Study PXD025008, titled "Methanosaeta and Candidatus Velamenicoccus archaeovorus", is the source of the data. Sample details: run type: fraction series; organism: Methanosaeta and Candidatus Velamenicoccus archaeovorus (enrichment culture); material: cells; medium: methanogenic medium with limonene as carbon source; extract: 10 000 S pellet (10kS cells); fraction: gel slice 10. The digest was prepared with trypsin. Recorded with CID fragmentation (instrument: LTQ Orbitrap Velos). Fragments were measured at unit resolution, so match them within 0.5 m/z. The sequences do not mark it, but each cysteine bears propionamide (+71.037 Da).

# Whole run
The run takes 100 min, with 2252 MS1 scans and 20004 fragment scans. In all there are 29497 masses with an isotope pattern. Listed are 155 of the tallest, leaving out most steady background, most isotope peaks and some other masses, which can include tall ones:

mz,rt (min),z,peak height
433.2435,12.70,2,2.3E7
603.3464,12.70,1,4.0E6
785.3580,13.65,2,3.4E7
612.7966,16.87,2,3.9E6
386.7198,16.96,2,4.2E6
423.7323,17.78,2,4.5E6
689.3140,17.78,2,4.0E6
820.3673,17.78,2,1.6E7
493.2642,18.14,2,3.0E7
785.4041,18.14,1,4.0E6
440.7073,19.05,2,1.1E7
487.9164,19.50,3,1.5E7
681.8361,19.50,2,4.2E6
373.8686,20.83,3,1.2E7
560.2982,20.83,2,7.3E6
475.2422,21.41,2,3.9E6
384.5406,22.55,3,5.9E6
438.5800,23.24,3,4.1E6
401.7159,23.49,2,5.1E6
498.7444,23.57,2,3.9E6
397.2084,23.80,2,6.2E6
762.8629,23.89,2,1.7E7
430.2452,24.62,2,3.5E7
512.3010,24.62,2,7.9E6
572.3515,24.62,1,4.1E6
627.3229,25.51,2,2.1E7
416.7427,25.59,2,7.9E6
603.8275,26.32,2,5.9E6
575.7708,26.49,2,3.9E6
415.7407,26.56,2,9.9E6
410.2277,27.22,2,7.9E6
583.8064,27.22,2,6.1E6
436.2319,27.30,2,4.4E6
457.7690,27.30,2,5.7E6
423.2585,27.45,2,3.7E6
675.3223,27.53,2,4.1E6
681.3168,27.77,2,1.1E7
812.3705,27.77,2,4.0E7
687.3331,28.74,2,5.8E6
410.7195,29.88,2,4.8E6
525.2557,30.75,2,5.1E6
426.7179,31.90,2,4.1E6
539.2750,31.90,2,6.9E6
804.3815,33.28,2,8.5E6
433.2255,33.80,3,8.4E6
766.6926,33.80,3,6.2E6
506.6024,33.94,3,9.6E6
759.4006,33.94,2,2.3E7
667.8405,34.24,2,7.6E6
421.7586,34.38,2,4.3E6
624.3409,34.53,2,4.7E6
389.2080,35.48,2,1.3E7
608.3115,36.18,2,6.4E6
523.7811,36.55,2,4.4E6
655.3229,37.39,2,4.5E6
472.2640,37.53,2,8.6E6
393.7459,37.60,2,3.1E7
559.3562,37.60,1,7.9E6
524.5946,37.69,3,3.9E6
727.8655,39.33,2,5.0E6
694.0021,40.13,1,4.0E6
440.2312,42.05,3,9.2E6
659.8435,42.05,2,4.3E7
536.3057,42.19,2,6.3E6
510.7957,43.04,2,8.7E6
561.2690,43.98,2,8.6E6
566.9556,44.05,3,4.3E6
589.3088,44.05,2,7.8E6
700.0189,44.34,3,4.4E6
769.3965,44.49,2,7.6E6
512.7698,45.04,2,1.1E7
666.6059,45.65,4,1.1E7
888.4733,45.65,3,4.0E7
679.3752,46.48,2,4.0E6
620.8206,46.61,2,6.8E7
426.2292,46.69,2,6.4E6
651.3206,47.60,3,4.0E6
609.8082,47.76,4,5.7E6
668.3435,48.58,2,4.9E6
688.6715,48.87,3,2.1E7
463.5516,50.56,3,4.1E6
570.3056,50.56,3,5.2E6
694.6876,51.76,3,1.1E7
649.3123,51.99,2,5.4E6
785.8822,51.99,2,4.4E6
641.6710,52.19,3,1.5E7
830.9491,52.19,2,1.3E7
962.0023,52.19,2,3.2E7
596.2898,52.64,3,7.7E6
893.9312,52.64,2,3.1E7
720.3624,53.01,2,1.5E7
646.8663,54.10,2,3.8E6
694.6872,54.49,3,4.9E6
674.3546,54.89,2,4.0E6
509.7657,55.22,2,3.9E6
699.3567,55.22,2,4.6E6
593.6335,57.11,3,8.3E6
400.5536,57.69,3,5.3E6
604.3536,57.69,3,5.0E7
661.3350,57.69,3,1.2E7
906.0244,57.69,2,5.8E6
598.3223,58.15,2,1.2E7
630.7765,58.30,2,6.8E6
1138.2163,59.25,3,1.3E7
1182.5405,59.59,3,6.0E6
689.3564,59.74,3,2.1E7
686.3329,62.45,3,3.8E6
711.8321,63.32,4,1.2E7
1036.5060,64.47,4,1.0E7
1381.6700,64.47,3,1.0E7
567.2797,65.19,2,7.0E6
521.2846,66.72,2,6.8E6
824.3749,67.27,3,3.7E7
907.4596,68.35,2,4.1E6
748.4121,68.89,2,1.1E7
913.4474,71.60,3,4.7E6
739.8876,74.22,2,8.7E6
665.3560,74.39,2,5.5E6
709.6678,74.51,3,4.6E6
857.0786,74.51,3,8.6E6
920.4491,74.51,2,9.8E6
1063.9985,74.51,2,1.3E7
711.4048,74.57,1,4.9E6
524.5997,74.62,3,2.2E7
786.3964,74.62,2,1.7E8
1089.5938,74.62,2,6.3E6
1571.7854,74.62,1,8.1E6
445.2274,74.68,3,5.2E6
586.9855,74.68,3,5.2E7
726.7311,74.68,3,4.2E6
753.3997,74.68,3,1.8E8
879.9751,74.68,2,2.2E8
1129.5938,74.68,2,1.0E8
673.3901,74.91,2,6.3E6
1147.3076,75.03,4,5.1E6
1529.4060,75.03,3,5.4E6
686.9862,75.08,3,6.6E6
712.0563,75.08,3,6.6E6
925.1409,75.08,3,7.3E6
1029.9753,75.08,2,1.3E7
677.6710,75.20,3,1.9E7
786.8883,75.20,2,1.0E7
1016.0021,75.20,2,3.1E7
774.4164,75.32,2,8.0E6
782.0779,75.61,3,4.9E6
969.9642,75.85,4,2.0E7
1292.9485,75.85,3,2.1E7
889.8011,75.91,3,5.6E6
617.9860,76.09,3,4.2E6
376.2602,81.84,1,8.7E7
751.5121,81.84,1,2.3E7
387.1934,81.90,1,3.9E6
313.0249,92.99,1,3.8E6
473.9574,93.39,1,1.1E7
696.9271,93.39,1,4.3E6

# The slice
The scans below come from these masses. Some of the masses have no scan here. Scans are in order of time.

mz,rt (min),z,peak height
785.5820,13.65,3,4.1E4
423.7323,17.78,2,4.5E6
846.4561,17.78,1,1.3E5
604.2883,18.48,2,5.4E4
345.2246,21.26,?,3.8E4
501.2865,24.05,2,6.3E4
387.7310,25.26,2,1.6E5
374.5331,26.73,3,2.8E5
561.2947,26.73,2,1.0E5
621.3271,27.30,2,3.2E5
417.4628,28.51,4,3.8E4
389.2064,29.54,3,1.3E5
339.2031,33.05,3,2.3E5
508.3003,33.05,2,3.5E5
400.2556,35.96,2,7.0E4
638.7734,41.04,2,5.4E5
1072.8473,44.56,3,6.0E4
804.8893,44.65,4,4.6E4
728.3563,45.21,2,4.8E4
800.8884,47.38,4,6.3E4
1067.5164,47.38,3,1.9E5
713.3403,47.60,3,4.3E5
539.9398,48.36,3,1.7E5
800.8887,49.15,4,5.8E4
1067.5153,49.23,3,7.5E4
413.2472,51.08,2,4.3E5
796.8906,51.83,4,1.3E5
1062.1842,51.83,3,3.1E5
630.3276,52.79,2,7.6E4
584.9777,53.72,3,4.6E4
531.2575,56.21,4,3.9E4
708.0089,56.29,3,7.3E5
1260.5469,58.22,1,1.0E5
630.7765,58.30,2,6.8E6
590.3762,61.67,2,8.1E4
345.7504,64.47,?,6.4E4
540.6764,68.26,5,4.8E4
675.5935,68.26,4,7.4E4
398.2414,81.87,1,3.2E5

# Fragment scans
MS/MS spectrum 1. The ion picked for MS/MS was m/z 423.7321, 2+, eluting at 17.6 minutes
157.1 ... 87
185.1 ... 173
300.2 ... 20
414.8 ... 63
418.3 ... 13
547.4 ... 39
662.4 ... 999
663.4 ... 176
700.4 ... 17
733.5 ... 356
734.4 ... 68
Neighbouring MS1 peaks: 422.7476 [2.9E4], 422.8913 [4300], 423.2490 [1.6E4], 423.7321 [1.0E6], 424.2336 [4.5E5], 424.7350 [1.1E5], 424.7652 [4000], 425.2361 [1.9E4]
Interpretation: IADETGIK (confidence 99%)
Annotated peaks:
ion	m/z
a2	157.1
b2	185.1
prec-H2O++	414.8
y4	418.3
y5	547.4
y6	662.4
y6 M+1	663.4
b7	700.4
y7	733.5
y7 M+1	734.4

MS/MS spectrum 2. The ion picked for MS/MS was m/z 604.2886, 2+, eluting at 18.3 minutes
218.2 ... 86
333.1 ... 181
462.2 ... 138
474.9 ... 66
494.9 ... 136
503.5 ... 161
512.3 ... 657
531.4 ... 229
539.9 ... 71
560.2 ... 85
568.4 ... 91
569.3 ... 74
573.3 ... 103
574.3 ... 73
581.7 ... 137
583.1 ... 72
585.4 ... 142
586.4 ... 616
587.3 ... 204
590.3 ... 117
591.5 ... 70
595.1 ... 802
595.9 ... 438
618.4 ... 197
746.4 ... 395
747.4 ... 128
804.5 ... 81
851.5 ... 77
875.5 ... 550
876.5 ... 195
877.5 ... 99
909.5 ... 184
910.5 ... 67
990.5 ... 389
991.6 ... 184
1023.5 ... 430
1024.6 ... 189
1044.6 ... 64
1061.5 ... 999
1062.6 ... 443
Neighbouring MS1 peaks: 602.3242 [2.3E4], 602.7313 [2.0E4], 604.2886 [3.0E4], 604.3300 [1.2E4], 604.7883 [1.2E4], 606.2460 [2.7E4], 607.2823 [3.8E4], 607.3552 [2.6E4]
Interpretation: AINYRQEDAQ (confidence 99%)
Annotated peaks:
ion	m/z
y2	218.2
y3	333.1
y4 or b4	462.2
y8-H2O++	503.5
y8++	512.3
b9++	531.4
y5-NH3	573.3
y5	590.3
prec-H2O++	595.1
b5	618.4
y6 or b6	746.4
b7	875.5
b7 M+1	876.5
y7	909.5
y7 M+1	910.5
b8	990.5
b8 M+1	991.6
y8	1023.5
y8 M+1	1024.6
b9-NH3	1044.6
b9	1061.5
b9 M+1	1062.6

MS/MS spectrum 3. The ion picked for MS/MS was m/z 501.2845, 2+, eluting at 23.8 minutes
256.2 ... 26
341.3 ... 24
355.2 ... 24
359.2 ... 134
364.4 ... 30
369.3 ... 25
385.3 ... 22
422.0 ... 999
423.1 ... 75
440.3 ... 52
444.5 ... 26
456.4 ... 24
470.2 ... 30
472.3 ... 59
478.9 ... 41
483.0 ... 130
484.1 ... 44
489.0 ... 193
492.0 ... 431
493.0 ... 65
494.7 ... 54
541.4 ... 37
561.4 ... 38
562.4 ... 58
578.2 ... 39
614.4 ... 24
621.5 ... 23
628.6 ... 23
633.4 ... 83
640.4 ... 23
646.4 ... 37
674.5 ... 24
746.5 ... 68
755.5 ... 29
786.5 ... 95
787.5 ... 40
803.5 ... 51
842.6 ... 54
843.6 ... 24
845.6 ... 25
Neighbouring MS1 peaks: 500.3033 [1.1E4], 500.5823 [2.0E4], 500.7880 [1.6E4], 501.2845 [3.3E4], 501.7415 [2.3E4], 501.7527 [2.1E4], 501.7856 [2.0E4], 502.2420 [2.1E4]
Interpretation: GVVLAAESAGK (confidence 99%)
Annotated peaks:
ion	m/z
b3	256.2
a4	341.3
b4	369.3
b5	440.3
prec-H2O++	492.0
y6	562.4
y7	633.4
b7	640.4
y8	746.5
y9	845.6

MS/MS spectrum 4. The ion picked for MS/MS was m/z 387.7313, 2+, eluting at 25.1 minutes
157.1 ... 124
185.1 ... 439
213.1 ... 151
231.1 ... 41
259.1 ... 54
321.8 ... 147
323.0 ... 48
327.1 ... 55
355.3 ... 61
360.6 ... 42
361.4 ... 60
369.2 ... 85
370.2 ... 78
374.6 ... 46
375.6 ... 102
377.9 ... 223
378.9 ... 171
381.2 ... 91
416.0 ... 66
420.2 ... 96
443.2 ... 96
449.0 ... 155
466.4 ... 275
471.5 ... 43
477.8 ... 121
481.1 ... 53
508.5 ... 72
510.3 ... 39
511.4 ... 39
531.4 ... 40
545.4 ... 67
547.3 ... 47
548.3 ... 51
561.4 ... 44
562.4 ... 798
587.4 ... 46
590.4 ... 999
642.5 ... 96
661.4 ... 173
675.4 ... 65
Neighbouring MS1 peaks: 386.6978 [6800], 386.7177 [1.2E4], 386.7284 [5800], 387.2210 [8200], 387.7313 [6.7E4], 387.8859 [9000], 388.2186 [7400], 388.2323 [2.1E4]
Interpretation: LAGIMAAK (confidence 85%)
Annotated peaks:
ion	m/z
a2	157.1
b2	185.1
b4	355.3
y4	420.2
y6	590.4
y7	661.4

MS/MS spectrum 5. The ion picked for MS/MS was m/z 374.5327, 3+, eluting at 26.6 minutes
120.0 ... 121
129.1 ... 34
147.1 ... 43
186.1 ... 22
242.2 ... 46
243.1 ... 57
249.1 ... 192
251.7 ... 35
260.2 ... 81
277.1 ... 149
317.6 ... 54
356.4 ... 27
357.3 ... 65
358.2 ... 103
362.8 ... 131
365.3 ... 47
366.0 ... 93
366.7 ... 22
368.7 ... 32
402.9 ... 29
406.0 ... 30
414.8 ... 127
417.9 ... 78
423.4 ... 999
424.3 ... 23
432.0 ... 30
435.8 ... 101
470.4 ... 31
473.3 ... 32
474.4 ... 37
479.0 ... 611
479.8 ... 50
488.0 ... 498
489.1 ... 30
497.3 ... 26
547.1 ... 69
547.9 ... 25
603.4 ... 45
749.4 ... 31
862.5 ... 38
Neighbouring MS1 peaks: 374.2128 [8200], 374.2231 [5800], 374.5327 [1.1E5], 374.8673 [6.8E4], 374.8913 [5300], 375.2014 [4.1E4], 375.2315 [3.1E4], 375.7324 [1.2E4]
Interpretation: FENKDDILK (confidence 99%)
Annotated peaks:
ion	m/z
F immonium	120.0
y1-H2O	129.1
y1	147.1
y2-H2O	242.2
y2-NH3	243.1
a2	249.1
y2 or b4++	260.2
b2	277.1
b5++	317.6
y6++ or b6-H2O++	366.0
prec-H2O+++	368.7
y7++	423.4
b7++	432.0
y8-H2O++ or b8-H2O++	479.0
y8++	488.0
y5	603.4
b6	749.4
b7	862.5

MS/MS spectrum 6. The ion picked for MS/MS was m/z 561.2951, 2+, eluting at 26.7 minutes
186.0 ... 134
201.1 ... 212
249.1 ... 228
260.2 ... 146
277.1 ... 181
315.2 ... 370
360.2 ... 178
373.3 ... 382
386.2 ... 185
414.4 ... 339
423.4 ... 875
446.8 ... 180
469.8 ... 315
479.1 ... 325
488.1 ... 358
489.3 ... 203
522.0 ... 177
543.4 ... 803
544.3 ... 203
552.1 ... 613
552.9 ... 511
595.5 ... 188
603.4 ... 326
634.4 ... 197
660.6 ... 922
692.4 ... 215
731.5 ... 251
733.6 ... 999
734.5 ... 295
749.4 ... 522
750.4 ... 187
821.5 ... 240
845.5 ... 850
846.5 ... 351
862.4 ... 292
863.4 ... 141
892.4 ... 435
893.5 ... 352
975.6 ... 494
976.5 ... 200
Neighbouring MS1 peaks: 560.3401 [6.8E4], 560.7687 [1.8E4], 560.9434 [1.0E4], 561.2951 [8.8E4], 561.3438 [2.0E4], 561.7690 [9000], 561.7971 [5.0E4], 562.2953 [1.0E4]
The same neutral mass as scan 5, in a different charge state and at about the same time. Shared peaks include scan 5's b2, b6, b7, y5 and y7++.
Interpretation: FENKDDILK (confidence 99%)
Annotated peaks:
ion	m/z
a2	249.1
y2	260.2
b2	277.1
y3	373.3
y7++	423.4
prec-H2O++	552.1
y5	603.4
b5	634.4
y6	731.5
b6	749.4
b6 M+1	750.4
y7	845.5
y7 M+1	846.5
b7	862.4
b7 M+1	863.4
b8	975.6
b8 M+1	976.5

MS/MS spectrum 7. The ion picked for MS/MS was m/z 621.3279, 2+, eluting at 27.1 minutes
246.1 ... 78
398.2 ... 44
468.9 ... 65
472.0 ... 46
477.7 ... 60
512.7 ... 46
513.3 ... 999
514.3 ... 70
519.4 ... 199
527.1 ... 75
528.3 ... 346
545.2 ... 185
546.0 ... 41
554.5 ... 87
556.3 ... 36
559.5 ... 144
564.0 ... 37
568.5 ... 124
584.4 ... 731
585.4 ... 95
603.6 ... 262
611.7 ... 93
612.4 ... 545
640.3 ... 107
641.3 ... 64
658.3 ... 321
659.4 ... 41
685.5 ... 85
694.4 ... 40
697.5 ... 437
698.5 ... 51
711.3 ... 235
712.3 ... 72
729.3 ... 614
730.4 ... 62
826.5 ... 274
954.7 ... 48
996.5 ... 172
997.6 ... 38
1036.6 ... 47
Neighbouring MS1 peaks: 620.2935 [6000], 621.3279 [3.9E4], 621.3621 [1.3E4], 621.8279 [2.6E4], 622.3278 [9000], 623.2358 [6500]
Interpretation: GETQELAPAVAR (confidence 99%)
Annotated peaks:
ion	m/z
y2	246.1
b4-H2O	398.2
y9-H2O++	468.9
y9++	477.7
y5	513.3
y5 M+1	514.3
y10-H2O++	519.4
b5-H2O	527.1
y10++	528.3
b5	545.2
b5 M+1	546.0
y6	584.4
y6 M+1	585.4
prec-H2O++	612.4
b6-H2O	640.3
b6	658.3
b6 M+1	659.4
y7	697.5
y7 M+1	698.5
b7-H2O	711.3
b7	729.3
b7 M+1	730.4
y8	826.5
y9	954.7
b10	996.5
b10 M+1	997.6

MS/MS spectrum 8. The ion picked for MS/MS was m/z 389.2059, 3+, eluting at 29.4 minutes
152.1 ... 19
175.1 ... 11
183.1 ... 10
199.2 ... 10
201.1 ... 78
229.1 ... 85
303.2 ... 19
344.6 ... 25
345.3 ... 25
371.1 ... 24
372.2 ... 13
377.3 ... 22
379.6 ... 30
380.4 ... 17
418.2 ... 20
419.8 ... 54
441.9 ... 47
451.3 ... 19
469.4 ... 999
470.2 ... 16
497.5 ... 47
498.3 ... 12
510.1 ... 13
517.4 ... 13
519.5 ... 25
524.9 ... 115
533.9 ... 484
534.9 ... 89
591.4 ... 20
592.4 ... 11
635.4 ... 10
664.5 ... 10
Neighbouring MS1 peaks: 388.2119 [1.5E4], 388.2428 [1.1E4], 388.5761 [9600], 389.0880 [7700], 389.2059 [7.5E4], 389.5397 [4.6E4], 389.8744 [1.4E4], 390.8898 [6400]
Interpretation: VEVCFVDRK (confidence 99%)
Annotated peaks:
ion	m/z
a2	201.1
b2	229.1
y6++	419.8
y7++	469.4
y8-H2O++	524.9
y8++	533.9

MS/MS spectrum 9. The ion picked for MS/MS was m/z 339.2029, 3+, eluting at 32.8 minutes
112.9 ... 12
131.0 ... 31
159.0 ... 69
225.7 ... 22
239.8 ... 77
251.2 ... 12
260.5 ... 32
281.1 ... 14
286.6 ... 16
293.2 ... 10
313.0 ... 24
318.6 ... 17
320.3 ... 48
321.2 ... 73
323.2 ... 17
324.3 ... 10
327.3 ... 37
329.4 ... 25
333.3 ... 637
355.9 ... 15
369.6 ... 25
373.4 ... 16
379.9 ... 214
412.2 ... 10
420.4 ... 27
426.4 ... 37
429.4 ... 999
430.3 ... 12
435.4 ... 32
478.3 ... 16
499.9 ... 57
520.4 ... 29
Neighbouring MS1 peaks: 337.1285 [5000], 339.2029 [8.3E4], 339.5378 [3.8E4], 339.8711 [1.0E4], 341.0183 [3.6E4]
Interpretation: GTVTHFLLK (confidence 99%)
Annotated peaks:
ion	m/z
b2	159.0
y5++	329.4
prec-H2O+++	333.3
y6++	379.9
y7++	429.4
b8++	435.4
y4	520.4

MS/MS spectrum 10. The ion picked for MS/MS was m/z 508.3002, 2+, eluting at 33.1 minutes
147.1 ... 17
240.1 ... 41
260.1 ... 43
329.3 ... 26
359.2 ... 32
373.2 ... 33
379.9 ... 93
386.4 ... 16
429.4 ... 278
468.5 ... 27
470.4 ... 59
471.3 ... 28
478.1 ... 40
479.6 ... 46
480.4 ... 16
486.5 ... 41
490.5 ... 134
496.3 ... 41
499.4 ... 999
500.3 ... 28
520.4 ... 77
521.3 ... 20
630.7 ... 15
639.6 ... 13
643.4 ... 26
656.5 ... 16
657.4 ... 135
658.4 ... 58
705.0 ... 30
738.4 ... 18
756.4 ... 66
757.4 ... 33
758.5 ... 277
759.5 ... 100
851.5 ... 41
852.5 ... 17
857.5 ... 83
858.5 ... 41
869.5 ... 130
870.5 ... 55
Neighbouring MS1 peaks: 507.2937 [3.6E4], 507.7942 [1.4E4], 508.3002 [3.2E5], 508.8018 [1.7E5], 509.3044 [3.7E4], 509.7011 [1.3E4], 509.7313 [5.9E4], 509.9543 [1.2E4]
The same neutral mass as scan 9, in a different charge state and at about the same time. The peaks in common include that scan's y4, y5++, y6++ and y7++.
Interpretation: GTVTHFLLK (confidence 99%)
Annotated peaks:
ion	m/z
y1	147.1
b3-H2O	240.1
y2	260.1
y5++	329.3
b4	359.2
y3	373.2
y6++	379.9
y7++	429.4
b5	496.3
prec-H2O++	499.4
y4	520.4
y4 M+1	521.3
b6	643.4
y5	657.4
y5 M+1	658.4
b7-H2O	738.4
b7	756.4
b7 M+1	757.4
y6	758.5
y6 M+1	759.5
b8-H2O	851.5
b8-H2O M+1	852.5
y7	857.5
y7 M+1	858.5
b8	869.5
b8 M+1	870.5

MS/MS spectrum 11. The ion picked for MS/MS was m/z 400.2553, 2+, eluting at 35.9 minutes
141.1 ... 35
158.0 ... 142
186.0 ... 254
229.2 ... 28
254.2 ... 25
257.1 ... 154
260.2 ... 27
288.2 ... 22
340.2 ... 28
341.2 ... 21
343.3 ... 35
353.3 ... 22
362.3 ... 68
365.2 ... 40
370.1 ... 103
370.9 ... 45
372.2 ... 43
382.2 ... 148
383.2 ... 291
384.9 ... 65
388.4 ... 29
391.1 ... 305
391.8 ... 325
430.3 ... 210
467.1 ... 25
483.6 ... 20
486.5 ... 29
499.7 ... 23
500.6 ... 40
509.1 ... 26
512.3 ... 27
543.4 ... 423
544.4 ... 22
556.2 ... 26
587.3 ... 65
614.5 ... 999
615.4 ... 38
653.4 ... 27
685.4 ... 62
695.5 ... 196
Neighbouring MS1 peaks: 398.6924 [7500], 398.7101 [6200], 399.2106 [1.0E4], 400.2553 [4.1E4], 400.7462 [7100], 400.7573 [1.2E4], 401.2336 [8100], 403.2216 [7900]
Interpretation: NAALGLLK (confidence 95%)
Annotated peaks:
ion	m/z
a2	158.0
b2	186.0
a3	229.2
b3	257.1
y2	260.2
y7++	343.3
b4	370.1
prec-H2O++	391.1
y4	430.3
a6	512.3
y5	543.4
y5 M+1	544.4
y6	614.5
y6 M+1	615.4
b7	653.4
y7	685.4

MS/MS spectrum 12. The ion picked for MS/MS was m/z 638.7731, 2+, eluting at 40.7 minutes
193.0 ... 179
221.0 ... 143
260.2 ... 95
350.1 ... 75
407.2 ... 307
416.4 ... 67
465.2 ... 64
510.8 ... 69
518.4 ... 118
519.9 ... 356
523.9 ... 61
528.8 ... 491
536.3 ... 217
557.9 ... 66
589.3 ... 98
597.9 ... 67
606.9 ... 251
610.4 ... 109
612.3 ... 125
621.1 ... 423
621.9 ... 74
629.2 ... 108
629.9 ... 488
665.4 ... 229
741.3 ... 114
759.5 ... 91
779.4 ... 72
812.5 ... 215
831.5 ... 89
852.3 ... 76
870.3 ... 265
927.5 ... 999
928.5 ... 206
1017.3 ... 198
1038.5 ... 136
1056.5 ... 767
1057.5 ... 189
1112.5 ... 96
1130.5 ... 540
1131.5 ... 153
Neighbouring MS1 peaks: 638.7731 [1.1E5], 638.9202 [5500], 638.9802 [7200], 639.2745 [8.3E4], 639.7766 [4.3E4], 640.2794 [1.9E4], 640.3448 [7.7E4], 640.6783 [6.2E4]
Interpretation: GYEDM[Oxidation]EEFLK (confidence 99%)
Annotated peaks:
ion	m/z
a2	193.0
b2	221.0
y2	260.2
b3	350.1
y3	407.2
b4	465.2
y4-H2O	518.4
y8-H2O++	519.9
y8++	528.8
y4	536.3
y9++	610.4
b5	612.3
prec-H2O++	629.9
y5	665.4
b6	741.3
y6	812.5
b7-H2O	852.3
b7	870.3
y7	927.5
y7 M+1	928.5
b8	1017.3
y8-H2O	1038.5
y8	1056.5
y8 M+1	1057.5
b9-H2O	1112.5
b9	1130.5
b9 M+1	1131.5

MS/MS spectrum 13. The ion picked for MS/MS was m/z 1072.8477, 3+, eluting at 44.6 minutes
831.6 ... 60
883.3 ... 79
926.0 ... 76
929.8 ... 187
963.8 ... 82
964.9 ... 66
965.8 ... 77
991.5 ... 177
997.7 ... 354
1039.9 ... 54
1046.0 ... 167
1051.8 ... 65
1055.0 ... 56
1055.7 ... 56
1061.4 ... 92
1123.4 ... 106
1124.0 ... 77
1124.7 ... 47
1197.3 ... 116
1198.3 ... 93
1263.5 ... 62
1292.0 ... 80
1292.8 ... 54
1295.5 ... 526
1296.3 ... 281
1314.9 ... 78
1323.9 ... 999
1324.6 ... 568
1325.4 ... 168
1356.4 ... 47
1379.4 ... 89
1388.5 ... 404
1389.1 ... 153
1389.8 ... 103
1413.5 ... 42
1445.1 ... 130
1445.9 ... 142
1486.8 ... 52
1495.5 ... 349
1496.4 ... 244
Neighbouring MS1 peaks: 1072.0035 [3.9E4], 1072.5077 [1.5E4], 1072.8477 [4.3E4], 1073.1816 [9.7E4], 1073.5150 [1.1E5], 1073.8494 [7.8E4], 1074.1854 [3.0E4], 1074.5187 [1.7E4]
Interpretation: VQTLEGPVM[Oxidation]TSEAPVSFEKESSGATAATM[Oxidation]TK (confidence 90%)
Annotated peaks:
ion	m/z
y27+++	926.0
y18++	929.8
y28+++	963.8
y30+++	1039.9
b10-NH3	1055.7
y22++ or b21-H2O++	1123.4
y23++	1197.3
y25++	1295.5
y26++	1323.9
y27-H2O++	1379.4
y27++	1388.5
y28++	1445.1
y29++	1495.5

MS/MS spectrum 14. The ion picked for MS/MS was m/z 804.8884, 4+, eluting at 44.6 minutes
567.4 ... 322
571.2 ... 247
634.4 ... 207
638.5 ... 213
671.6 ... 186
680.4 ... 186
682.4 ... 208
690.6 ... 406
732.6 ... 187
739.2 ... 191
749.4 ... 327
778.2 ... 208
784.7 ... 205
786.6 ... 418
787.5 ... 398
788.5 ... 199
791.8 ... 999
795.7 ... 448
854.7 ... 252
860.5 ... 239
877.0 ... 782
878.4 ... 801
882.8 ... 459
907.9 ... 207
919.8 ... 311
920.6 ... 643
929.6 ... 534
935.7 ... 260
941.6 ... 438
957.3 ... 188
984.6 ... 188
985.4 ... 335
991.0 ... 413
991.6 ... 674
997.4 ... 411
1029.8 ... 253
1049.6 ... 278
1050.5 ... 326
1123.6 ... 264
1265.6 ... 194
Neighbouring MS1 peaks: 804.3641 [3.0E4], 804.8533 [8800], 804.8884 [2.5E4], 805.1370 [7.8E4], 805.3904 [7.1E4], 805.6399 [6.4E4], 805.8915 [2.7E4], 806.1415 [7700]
Interpretation: VQTLEGPVM[Oxidation]TSEAPVSFEKESSGATAATM[Oxidation]TK (confidence 90%)
Annotated peaks:
ion	m/z
y5	567.4
b5	571.2
y6	638.5
y7	739.2
y22+++	749.4
b15++	778.2
y26+++	882.8
y18++	929.6
y29+++	997.4
y20++	1029.8

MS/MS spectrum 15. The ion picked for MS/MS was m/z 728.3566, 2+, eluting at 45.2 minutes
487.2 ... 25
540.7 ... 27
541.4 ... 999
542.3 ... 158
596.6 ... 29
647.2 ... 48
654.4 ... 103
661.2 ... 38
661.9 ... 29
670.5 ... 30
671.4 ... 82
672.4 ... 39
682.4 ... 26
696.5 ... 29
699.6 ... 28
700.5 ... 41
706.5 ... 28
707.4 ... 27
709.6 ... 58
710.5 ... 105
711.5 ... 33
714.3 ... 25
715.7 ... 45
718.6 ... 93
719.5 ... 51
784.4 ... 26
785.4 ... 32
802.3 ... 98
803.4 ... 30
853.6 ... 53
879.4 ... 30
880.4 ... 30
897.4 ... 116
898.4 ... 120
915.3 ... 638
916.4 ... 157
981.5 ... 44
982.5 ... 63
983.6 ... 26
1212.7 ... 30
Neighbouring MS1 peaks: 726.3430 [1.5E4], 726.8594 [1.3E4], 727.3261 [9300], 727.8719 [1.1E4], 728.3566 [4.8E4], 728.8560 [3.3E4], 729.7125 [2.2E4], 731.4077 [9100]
Interpretation: N[Deamidated]QDDEQAIPLGVR (confidence 50%) or NQ[Deamidated]DDEQAIPLGVR (confidence 45%)
Annotated peaks (best match):
ion	m/z
y5	541.4
y5 M+1	542.3
y6	654.4
b6-NH3	714.3
b7-H2O	784.4
b7	802.3
b7 M+1	803.4
y8	853.6
b8-H2O	897.4
b8-NH3	898.4
b8	915.3
b8 M+1	916.4
y9	982.5
y9 M+1	983.6
y11	1212.7

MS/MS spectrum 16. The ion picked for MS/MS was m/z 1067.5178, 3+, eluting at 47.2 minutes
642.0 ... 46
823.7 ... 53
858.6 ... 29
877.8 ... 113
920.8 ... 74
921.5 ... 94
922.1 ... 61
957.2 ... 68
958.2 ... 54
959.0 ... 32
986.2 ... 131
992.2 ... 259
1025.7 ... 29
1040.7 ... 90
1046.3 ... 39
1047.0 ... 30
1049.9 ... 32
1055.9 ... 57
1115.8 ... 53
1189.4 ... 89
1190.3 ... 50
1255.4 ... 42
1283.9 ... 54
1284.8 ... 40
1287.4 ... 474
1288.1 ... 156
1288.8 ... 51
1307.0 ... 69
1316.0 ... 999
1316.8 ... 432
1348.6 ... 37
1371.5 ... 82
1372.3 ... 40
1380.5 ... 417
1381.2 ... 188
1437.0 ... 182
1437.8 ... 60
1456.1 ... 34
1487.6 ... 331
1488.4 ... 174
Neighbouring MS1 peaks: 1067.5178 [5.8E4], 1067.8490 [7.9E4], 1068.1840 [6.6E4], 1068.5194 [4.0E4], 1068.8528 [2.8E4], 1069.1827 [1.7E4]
Relative to scan 13, the neutral mass is about 15.99 Da lighter. Shifted by that mass, divided by the ion's charge: that scan's y23++ to 1189.4, y25++ to 1287.4, y26++ to 1316.0, y27++ to 1380.5, y28++ to 1437.0.
Interpretation: VQTLEGPVM[Oxidation]TSEAPVSFEKESSGATAATMTK (confidence 90%)
Annotated peaks:
ion	m/z
y13++	642.0
y16++	823.7
y25+++	858.6
y26+++	877.8
y18++ or y10-NH3	921.5
y19++	957.2
y29-H2O+++ or y29-NH3+++	986.2
y29+++	992.2
y11	1025.7
y22++	1115.8
y23++	1189.4
y25++	1287.4
b12	1288.8
y26++	1316.0
y27-H2O++ or y27-NH3++	1371.5
y27++	1380.5
y28++	1437.0
y29++	1487.6

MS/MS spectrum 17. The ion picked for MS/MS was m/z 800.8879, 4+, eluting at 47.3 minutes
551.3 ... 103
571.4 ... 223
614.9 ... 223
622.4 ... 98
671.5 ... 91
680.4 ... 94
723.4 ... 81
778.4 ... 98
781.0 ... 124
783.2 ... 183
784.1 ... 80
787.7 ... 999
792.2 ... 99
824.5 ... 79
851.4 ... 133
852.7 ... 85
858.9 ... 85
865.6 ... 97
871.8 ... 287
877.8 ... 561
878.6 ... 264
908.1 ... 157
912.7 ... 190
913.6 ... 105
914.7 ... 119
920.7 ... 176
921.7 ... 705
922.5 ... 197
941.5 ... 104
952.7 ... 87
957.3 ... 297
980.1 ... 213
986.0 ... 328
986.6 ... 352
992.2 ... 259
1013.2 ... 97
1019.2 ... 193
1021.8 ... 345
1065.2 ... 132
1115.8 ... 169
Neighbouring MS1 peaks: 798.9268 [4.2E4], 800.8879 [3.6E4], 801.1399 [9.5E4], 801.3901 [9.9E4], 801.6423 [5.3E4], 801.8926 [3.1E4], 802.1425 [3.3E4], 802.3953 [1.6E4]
Same neutral mass as scan 16, in a different charge state and at about the same time. The peaks in common include scan 16's y19++, y22++ and y26+++.
Interpretation: VQTLEGPVM[Oxidation]TSEAPVSFEKESSGATAATMTK (confidence 90%)
Annotated peaks:
ion	m/z
y5	551.3
b5	571.4
y18+++	614.9
y6	622.4
y7	723.4
b15++	778.4
b8	824.5
y9	851.4
y26+++	877.8
y18++	921.7
y19++	957.3
y20++	1021.8
y21++	1065.2
y22++	1115.8

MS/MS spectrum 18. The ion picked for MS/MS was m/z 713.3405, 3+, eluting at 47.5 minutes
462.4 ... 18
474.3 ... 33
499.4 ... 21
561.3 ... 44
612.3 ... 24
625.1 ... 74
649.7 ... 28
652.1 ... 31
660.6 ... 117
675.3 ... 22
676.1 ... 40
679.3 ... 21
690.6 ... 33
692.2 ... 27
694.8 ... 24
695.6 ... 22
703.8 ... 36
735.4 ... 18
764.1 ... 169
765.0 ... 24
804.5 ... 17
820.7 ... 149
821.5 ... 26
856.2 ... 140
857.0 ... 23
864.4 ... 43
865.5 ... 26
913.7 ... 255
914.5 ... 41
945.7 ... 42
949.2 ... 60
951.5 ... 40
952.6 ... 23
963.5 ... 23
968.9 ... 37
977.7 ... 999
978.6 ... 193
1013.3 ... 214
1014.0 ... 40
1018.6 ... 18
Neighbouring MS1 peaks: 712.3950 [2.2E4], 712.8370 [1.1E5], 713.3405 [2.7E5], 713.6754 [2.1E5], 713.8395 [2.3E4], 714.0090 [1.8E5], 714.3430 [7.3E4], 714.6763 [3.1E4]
Interpretation: LAGADALIDM[Oxidation]NFQEDKENK (confidence 90%)
Annotated peaks:
ion	m/z
b6	499.4
b7	612.3
y10++	649.7
y12++	764.1
y13++	820.7
y14++	856.2
y15++	913.7
y17++	977.7
y18++	1013.3

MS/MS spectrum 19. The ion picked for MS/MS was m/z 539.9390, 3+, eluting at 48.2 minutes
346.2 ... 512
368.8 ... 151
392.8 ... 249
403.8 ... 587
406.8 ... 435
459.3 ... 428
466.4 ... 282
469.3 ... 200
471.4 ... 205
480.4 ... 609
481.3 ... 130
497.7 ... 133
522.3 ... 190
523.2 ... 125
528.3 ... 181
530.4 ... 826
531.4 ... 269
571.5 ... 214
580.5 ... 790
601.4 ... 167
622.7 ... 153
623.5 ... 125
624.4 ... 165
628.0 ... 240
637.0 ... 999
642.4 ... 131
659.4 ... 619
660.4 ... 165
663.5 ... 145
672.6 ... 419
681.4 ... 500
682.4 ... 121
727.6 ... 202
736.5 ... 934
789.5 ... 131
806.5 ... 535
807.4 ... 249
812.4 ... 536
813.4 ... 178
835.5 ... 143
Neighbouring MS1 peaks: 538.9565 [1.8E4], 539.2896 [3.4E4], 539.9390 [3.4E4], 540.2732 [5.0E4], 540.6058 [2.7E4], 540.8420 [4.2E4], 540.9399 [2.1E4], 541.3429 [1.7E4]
Interpretation: THSGVAAGMFEALAQK (confidence 99%)
Annotated peaks:
ion	m/z
y3	346.2
y7++	403.8
b9++	406.8
y4	459.3
y8++	469.3
b10-H2O++	471.4
b10++	480.4
y9++	497.7
y5	530.4
y5 M+1	531.4
b12-H2O++	571.5
b12++	580.5
b7	624.4
b13-H2O++	628.0
b13++	637.0
y6-NH3	642.4
y6	659.4
y6 M+1	660.4
b14-H2O++	663.5
b14++	672.6
b8	681.4
b8 M+1	682.4
b15-H2O++	727.6
b15++	736.5
y7-NH3	789.5
y7	806.5
y7 M+1	807.4
b9	812.4
b9 M+1	813.4

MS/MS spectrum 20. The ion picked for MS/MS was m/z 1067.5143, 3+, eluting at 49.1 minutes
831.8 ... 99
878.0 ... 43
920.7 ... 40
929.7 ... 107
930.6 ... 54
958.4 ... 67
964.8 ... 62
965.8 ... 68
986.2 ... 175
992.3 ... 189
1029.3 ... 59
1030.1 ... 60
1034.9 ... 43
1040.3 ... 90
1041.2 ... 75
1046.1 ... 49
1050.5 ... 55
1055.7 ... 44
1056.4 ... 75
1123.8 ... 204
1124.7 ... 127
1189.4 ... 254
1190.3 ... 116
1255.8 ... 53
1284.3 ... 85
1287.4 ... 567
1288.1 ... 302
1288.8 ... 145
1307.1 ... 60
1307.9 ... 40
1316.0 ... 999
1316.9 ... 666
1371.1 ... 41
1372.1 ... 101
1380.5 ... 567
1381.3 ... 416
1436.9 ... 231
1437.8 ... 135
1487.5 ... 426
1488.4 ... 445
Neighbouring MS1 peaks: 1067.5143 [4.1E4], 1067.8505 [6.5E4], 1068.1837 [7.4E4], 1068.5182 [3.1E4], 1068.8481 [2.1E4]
Same precursor as scan 16, but 2 min later. A modification may sit on another residue here, which would move the fragments between the two sites. Shared peaks include that scan's y23++, y25++, y26++, y27++, y28++ and y29++.
Interpretation: VQTLEGPVMTSEAPVSFEKESSGATAATM[Oxidation]TK (confidence 80%) or VQTLEGPVM[Oxidation]TSEAPVSFEKESSGATAATMTK (confidence 5%)
Annotated peaks (best match):
ion	m/z
y16++	831.8
y18++	929.7
y28+++	958.4
b10	1056.4
y22++	1123.8
y23++	1189.4
y25++	1287.4
y26++	1316.0
y27-H2O++	1371.1
y27++	1380.5
y28++	1436.9
y29++	1487.5

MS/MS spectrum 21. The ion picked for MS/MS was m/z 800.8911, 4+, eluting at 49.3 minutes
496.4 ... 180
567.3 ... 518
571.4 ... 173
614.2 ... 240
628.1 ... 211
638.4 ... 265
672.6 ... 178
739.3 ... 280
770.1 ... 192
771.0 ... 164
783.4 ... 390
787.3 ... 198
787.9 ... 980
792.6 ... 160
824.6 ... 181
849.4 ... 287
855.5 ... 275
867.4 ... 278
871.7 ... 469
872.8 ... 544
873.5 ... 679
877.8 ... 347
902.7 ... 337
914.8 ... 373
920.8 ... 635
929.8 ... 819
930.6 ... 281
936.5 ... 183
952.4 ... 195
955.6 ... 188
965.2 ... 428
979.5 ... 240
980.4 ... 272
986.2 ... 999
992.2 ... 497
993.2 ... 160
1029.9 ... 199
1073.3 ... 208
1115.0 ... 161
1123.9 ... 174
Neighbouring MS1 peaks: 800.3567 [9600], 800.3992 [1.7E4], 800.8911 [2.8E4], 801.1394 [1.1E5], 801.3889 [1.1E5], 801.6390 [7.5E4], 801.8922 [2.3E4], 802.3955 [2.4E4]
Compared with scan 14, the neutral mass is about 15.99 Da lighter. Shared peaks include scan 14's b5, y5, y6, y7, y18++ and y20++. Shifted by that mass, divided by the ion's charge: scan 14's y29+++ to 992.2.
Interpretation: VQTLEGPVMTSEAPVSFEKESSGATAATM[Oxidation]TK (confidence 99%)
Annotated peaks:
ion	m/z
y4	496.4
y5	567.3
b5	571.4
b6	628.1
y6	638.4
y7	739.3
y15++	787.9
b8	824.6
y9-H2O	849.4
y9	867.4
y18++	929.8
b9	955.6
y19++	965.2
y29+++	992.2
y20++	1029.9
y21++	1073.3
b21++ or y22++	1123.9

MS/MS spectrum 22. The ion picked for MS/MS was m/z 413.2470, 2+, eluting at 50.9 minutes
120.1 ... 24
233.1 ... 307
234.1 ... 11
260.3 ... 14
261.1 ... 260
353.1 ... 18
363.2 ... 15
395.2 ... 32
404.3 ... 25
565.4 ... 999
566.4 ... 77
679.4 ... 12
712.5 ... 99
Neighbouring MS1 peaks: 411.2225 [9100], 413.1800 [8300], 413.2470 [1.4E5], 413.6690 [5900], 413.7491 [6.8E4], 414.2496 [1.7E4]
Interpretation: LFFSALK (confidence 99%)
Annotated peaks:
ion	m/z
F immonium	120.1
a2	233.1
y2	260.3
b2	261.1
prec-H2O++	404.3
y5	565.4
b5	566.4
b6	679.4
y6	712.5

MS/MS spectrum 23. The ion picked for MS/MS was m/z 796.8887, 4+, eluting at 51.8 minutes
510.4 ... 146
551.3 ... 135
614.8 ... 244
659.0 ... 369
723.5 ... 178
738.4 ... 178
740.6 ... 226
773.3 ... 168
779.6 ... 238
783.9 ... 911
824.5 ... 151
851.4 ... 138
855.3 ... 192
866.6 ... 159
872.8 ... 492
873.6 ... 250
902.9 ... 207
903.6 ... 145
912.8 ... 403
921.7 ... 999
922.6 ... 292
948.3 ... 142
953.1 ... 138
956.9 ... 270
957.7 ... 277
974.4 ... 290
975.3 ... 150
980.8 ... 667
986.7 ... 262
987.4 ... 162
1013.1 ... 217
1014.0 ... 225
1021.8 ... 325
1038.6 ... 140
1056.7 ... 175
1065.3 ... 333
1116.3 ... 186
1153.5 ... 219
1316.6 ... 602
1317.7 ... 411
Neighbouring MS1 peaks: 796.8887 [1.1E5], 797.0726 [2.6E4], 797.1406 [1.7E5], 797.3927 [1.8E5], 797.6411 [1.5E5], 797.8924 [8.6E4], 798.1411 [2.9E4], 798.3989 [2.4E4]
Relative to scan 17, the neutral mass is about 16.00 Da lighter. Recurring here: that scan's y5, y7, y9, y18++, y18+++, y19++, y20++ and y21++.
Interpretation: VQTLEGPVMTSEAPVSFEKESSGATAATMTK (confidence 90%)
Annotated peaks:
ion	m/z
y5	551.3
y18+++	614.8
y7	723.5
b8	824.5
y9	851.4
y17++	872.8
y18++	921.7
y28+++	953.1
y19++	956.9
y29+++	986.7
y20++	1021.8
b10-H2O	1038.6
y21++	1065.3

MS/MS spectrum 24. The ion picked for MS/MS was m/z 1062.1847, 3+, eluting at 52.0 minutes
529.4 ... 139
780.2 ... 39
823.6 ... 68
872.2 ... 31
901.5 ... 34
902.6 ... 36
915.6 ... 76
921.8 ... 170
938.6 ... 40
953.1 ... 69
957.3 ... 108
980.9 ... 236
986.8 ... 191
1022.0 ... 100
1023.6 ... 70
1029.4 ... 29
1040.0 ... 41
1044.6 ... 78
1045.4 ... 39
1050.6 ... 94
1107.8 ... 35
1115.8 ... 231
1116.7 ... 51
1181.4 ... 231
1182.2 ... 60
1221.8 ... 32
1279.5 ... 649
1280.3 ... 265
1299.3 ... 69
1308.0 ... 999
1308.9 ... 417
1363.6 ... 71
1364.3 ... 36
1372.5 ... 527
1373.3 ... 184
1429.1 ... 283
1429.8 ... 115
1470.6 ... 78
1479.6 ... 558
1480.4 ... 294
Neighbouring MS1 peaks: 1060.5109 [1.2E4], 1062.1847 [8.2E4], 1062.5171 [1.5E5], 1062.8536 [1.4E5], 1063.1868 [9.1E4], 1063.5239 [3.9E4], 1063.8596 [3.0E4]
Same neutral mass as scan 23, at another charge and at about the same time. Shared peaks include that scan's y18++, y19++, y20++ and y29+++.
Interpretation: VQTLEGPVMTSEAPVSFEKESSGATAATMTK (confidence 90%)
Annotated peaks:
ion	m/z
y15++	780.2
y16++	823.6
y26+++	872.2
y18++	921.8
y19++	957.3
y29-H2O+++ or y29-NH3+++	980.9
y29+++	986.8
y20++	1022.0
y30+++	1029.4
y23++	1181.4
y24-H2O++	1221.8
y25++	1279.5
y26++	1308.0
y27++	1372.5
y28++	1429.1
y29++	1479.6

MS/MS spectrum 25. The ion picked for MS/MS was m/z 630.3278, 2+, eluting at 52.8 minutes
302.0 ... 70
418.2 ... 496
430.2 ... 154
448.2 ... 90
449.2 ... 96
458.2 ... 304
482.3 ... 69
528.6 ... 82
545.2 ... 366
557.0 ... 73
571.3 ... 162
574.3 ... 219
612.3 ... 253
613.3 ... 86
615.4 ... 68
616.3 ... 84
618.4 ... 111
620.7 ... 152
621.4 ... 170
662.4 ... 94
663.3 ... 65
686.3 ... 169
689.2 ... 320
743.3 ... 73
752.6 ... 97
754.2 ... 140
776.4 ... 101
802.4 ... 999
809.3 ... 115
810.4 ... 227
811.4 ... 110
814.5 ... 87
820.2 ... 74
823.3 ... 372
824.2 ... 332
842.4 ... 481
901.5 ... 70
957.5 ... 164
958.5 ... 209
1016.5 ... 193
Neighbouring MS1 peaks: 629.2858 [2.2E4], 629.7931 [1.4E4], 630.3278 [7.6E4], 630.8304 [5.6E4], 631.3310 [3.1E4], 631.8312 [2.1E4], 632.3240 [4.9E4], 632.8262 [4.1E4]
Interpretation: GIMGVIDGVCPK (confidence 99%)
Annotated peaks:
ion	m/z
b3	302.0
y3	418.2
a5	430.2
b5	458.2
y10++	545.2
b6	571.3
y5	574.3
prec-H2O++	621.4
b7	686.3
y6	689.2
b8	743.3
y7	802.4
b9	842.4
y8	901.5
y9	958.5
b10	1016.5

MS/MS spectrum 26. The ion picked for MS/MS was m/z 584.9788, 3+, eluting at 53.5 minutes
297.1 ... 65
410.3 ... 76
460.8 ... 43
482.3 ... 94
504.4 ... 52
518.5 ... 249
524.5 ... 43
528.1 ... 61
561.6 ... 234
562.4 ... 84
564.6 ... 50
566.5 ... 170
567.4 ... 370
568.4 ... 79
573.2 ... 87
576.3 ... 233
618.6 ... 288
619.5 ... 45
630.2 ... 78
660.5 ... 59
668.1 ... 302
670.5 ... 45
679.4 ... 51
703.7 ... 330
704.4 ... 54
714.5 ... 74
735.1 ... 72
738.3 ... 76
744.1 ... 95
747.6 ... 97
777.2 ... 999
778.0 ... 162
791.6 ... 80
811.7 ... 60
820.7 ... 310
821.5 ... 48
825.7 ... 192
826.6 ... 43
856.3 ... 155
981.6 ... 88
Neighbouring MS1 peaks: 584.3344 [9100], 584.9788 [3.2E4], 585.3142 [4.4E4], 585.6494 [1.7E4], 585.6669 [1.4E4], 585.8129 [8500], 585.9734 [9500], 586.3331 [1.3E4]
Interpretation: LSFAVLSDEKM[Oxidation]EVLR (confidence 99%)
Annotated peaks:
ion	m/z
y7++	460.8
y9++	561.6
y10++	618.6
y11++	668.1
y12++	703.7
y13++	777.2
y6	791.6
y14++	820.7

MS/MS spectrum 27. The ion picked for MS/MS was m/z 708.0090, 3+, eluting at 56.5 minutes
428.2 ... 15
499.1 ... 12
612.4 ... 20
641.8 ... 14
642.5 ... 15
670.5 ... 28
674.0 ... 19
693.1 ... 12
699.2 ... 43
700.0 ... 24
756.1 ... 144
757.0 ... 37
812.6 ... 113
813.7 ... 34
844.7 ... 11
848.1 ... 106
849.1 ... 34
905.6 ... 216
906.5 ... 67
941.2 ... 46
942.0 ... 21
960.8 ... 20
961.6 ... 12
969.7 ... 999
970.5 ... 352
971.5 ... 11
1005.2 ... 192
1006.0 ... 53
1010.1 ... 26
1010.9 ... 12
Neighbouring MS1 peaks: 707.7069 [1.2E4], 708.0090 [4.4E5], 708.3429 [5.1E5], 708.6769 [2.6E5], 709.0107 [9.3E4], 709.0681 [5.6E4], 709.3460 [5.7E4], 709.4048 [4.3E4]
Compared with scan 18, the neutral mass is about 15.99 Da lighter. The peaks in common include scan 18's b7. Moved by the same mass, divided by the ion's charge: that scan's y12++ to 756.1, y13++ to 812.6, y14++ to 848.1, y15++ to 905.6, y17++ to 969.7.
Interpretation: LAGADALIDMNFQEDKENK (confidence 99%)
Annotated peaks:
ion	m/z
b7	612.4
y18+++	670.5
y11++	699.2
y12++	756.1
y13++	812.6
y14++	848.1
y15++	905.6
y16++	941.2
y17++	969.7
y18++	1005.2

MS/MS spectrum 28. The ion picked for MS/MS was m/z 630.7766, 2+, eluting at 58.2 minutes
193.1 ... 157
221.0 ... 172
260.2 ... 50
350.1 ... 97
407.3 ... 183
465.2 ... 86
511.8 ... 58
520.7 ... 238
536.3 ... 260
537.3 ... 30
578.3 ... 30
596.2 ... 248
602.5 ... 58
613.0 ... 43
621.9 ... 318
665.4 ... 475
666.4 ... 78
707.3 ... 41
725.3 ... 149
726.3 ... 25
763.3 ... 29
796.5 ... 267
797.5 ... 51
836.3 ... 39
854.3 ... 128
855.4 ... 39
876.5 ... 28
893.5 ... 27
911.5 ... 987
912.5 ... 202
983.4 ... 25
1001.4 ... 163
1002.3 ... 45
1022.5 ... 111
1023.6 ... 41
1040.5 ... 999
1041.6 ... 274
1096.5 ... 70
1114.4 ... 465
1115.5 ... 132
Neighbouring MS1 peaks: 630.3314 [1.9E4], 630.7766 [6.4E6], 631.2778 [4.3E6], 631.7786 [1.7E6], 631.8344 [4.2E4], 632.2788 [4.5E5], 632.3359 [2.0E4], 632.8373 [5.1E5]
Relative to scan 12, the neutral mass is about 15.99 Da lighter. Recurring here: scan 12's b2, b3, b4, y2, y3, y4 and y5. Moved by the same mass: that scan's b5 to 596.2, b6 to 725.3, b7 to 854.3, b8 to 1001.4, b9 to 1114.4.
Interpretation: GYEDMEEFLK (confidence 99%)
Annotated peaks:
ion	m/z
a2	193.1
b2	221.0
y2	260.2
b3	350.1
y3	407.3
b4	465.2
y8-H2O++	511.8
y8++	520.7
y4	536.3
y4 M+1	537.3
b5-H2O	578.3
b5	596.2
y9++	602.5
prec-H2O++	621.9
y5	665.4
y5 M+1	666.4
b6-H2O	707.3
b6	725.3
b6 M+1	726.3
y6	796.5
y6 M+1	797.5
b7-H2O	836.3
b7	854.3
b7 M+1	855.4
y7-H2O	893.5
y7	911.5
y7 M+1	912.5
b8-H2O	983.4
b8	1001.4
b8 M+1	1002.3
y8-H2O	1022.5
y8-H2O M+1	1023.6
y8	1040.5
y8 M+1	1041.6
b9-H2O	1096.5
b9	1114.4
b9 M+1	1115.5

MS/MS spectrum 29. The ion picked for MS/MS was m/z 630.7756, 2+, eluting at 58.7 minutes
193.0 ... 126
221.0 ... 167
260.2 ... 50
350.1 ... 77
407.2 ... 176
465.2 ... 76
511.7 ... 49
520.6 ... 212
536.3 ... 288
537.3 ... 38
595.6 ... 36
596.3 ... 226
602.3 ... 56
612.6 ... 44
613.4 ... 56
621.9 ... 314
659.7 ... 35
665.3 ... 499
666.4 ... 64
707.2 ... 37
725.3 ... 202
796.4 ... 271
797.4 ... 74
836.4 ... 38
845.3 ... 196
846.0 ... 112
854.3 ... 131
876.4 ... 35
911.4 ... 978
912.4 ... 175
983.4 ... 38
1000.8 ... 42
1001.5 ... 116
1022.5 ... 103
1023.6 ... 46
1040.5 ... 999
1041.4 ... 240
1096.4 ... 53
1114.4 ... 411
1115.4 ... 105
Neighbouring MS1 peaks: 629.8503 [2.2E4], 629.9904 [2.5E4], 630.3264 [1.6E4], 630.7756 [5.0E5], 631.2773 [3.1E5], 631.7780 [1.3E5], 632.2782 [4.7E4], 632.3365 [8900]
Same precursor as scan 28 and at about the same time. The peaks in common include that scan's y3, y4, y5, y6, y7, y8, y8++ and y9++.
Interpretation: GYEDMEEFLK (confidence 99%)
Annotated peaks:
ion	m/z
a2	193.0
b2	221.0
y2	260.2
b3	350.1
y3	407.2
b4	465.2
y8-H2O++	511.7
y8++	520.6
y4	536.3
y4 M+1	537.3
b5	596.3
y9++	602.3
prec-H2O++	621.9
y5	665.3
y5 M+1	666.4
b6-H2O	707.2
b6	725.3
y6	796.4
y6 M+1	797.4
b7	854.3
y7	911.4
y7 M+1	912.4
b8-H2O	983.4
b8	1001.5
y8-H2O	1022.5
y8-H2O M+1	1023.6
y8	1040.5
y8 M+1	1041.4
b9-H2O	1096.4
b9	1114.4
b9 M+1	1115.4

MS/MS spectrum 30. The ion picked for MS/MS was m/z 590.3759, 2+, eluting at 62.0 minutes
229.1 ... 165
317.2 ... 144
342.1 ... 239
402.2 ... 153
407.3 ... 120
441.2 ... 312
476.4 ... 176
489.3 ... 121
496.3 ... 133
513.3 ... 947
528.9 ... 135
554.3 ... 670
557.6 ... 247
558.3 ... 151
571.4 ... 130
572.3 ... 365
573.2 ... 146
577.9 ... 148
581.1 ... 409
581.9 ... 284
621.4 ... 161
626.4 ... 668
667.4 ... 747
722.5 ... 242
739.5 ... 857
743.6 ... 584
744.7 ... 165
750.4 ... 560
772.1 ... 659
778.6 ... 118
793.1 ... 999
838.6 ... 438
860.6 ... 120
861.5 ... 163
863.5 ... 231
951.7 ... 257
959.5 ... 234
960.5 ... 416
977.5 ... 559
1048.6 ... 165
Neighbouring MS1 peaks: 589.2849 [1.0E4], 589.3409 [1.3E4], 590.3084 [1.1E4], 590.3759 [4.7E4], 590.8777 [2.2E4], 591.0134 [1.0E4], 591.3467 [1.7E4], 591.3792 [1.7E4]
Interpretation: VEIVILPQLR (confidence 99%)
Annotated peaks:
ion	m/z
b2	229.1
b3	342.1
b4	441.2
y8++	476.4
y4-NH3	496.3
y4	513.3
b5	554.3
prec-H2O++	581.1
y5	626.4
b6	667.4
y6-NH3	722.5
y6	739.5
y7	838.6
y8	951.7

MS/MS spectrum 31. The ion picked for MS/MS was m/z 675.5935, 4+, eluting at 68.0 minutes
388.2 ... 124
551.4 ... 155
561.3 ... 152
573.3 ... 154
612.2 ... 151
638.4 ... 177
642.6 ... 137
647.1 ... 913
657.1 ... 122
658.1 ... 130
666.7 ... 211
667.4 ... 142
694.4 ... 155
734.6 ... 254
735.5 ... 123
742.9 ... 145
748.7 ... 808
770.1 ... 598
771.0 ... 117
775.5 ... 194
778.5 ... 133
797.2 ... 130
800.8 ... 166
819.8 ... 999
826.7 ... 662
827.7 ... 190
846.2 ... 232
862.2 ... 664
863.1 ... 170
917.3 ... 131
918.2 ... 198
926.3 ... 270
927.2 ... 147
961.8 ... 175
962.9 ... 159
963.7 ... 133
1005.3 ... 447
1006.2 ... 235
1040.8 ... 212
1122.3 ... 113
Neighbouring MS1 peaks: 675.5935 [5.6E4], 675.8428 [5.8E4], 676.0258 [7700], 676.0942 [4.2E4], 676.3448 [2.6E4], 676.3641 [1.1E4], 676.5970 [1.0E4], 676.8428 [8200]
Interpretation: DKGGVYASAQALADHAVQAAHGLSSFK (confidence 99%)
Annotated peaks:
ion	m/z
y7++	388.2
y16+++	551.4
y6	638.4
b20+++	642.6
y14++	734.6
b15++	742.9
y22+++	748.7
y15++	770.1
y7	775.5
b16++ or b8	778.5
y25+++	819.8
y16++	826.7
y17++	862.2
y9 or y18-H2O++	917.3
y18++	926.3
y19++	961.8
y20++	1005.3
y21++	1040.8
y22++	1122.3

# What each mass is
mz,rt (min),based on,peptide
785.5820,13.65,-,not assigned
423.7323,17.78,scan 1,IADETGIK
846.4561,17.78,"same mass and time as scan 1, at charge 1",IADETGIK
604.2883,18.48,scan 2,AINYRQEDAQ
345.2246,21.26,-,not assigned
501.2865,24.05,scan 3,GVVLAAESAGK
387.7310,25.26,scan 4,LAGIMAAK
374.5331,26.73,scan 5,FENKDDILK
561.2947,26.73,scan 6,FENKDDILK
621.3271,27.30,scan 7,GETQELAPAVAR
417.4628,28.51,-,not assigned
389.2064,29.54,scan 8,VEVCFVDRK
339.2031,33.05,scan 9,GTVTHFLLK
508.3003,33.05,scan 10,GTVTHFLLK
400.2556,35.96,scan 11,NAALGLLK
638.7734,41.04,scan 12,GYEDM[Oxidation]EEFLK
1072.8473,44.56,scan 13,VQTLEGPVM[Oxidation]TSEAPVSFEKESSGATAATM[Oxidation]TK
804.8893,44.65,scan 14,VQTLEGPVM[Oxidation]TSEAPVSFEKESSGATAATM[Oxidation]TK
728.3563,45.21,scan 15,N[Deamidated]QDDEQAIPLGVR (site uncertain)
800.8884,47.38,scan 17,VQTLEGPVM[Oxidation]TSEAPVSFEKESSGATAATMTK
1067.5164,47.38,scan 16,VQTLEGPVM[Oxidation]TSEAPVSFEKESSGATAATMTK
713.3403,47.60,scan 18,LAGADALIDM[Oxidation]NFQEDKENK
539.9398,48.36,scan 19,THSGVAAGMFEALAQK
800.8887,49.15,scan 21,VQTLEGPVMTSEAPVSFEKESSGATAATM[Oxidation]TK
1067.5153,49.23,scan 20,VQTLEGPVMTSEAPVSFEKESSGATAATM[Oxidation]TK (site uncertain)
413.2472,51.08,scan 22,LFFSALK
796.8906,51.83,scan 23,VQTLEGPVMTSEAPVSFEKESSGATAATMTK
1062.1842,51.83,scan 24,VQTLEGPVMTSEAPVSFEKESSGATAATMTK
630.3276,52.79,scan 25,GIMGVIDGVCPK
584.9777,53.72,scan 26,LSFAVLSDEKM[Oxidation]EVLR
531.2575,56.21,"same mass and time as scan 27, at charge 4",LAGADALIDMNFQEDKENK
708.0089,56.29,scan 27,LAGADALIDMNFQEDKENK
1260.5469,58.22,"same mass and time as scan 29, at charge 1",GYEDMEEFLK
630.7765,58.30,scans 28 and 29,GYEDMEEFLK
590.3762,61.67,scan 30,VEIVILPQLR
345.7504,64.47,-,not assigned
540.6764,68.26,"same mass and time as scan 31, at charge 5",DKGGVYASAQALADHAVQAAHGLSSFK
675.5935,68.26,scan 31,DKGGVYASAQALADHAVQAAHGLSSFK
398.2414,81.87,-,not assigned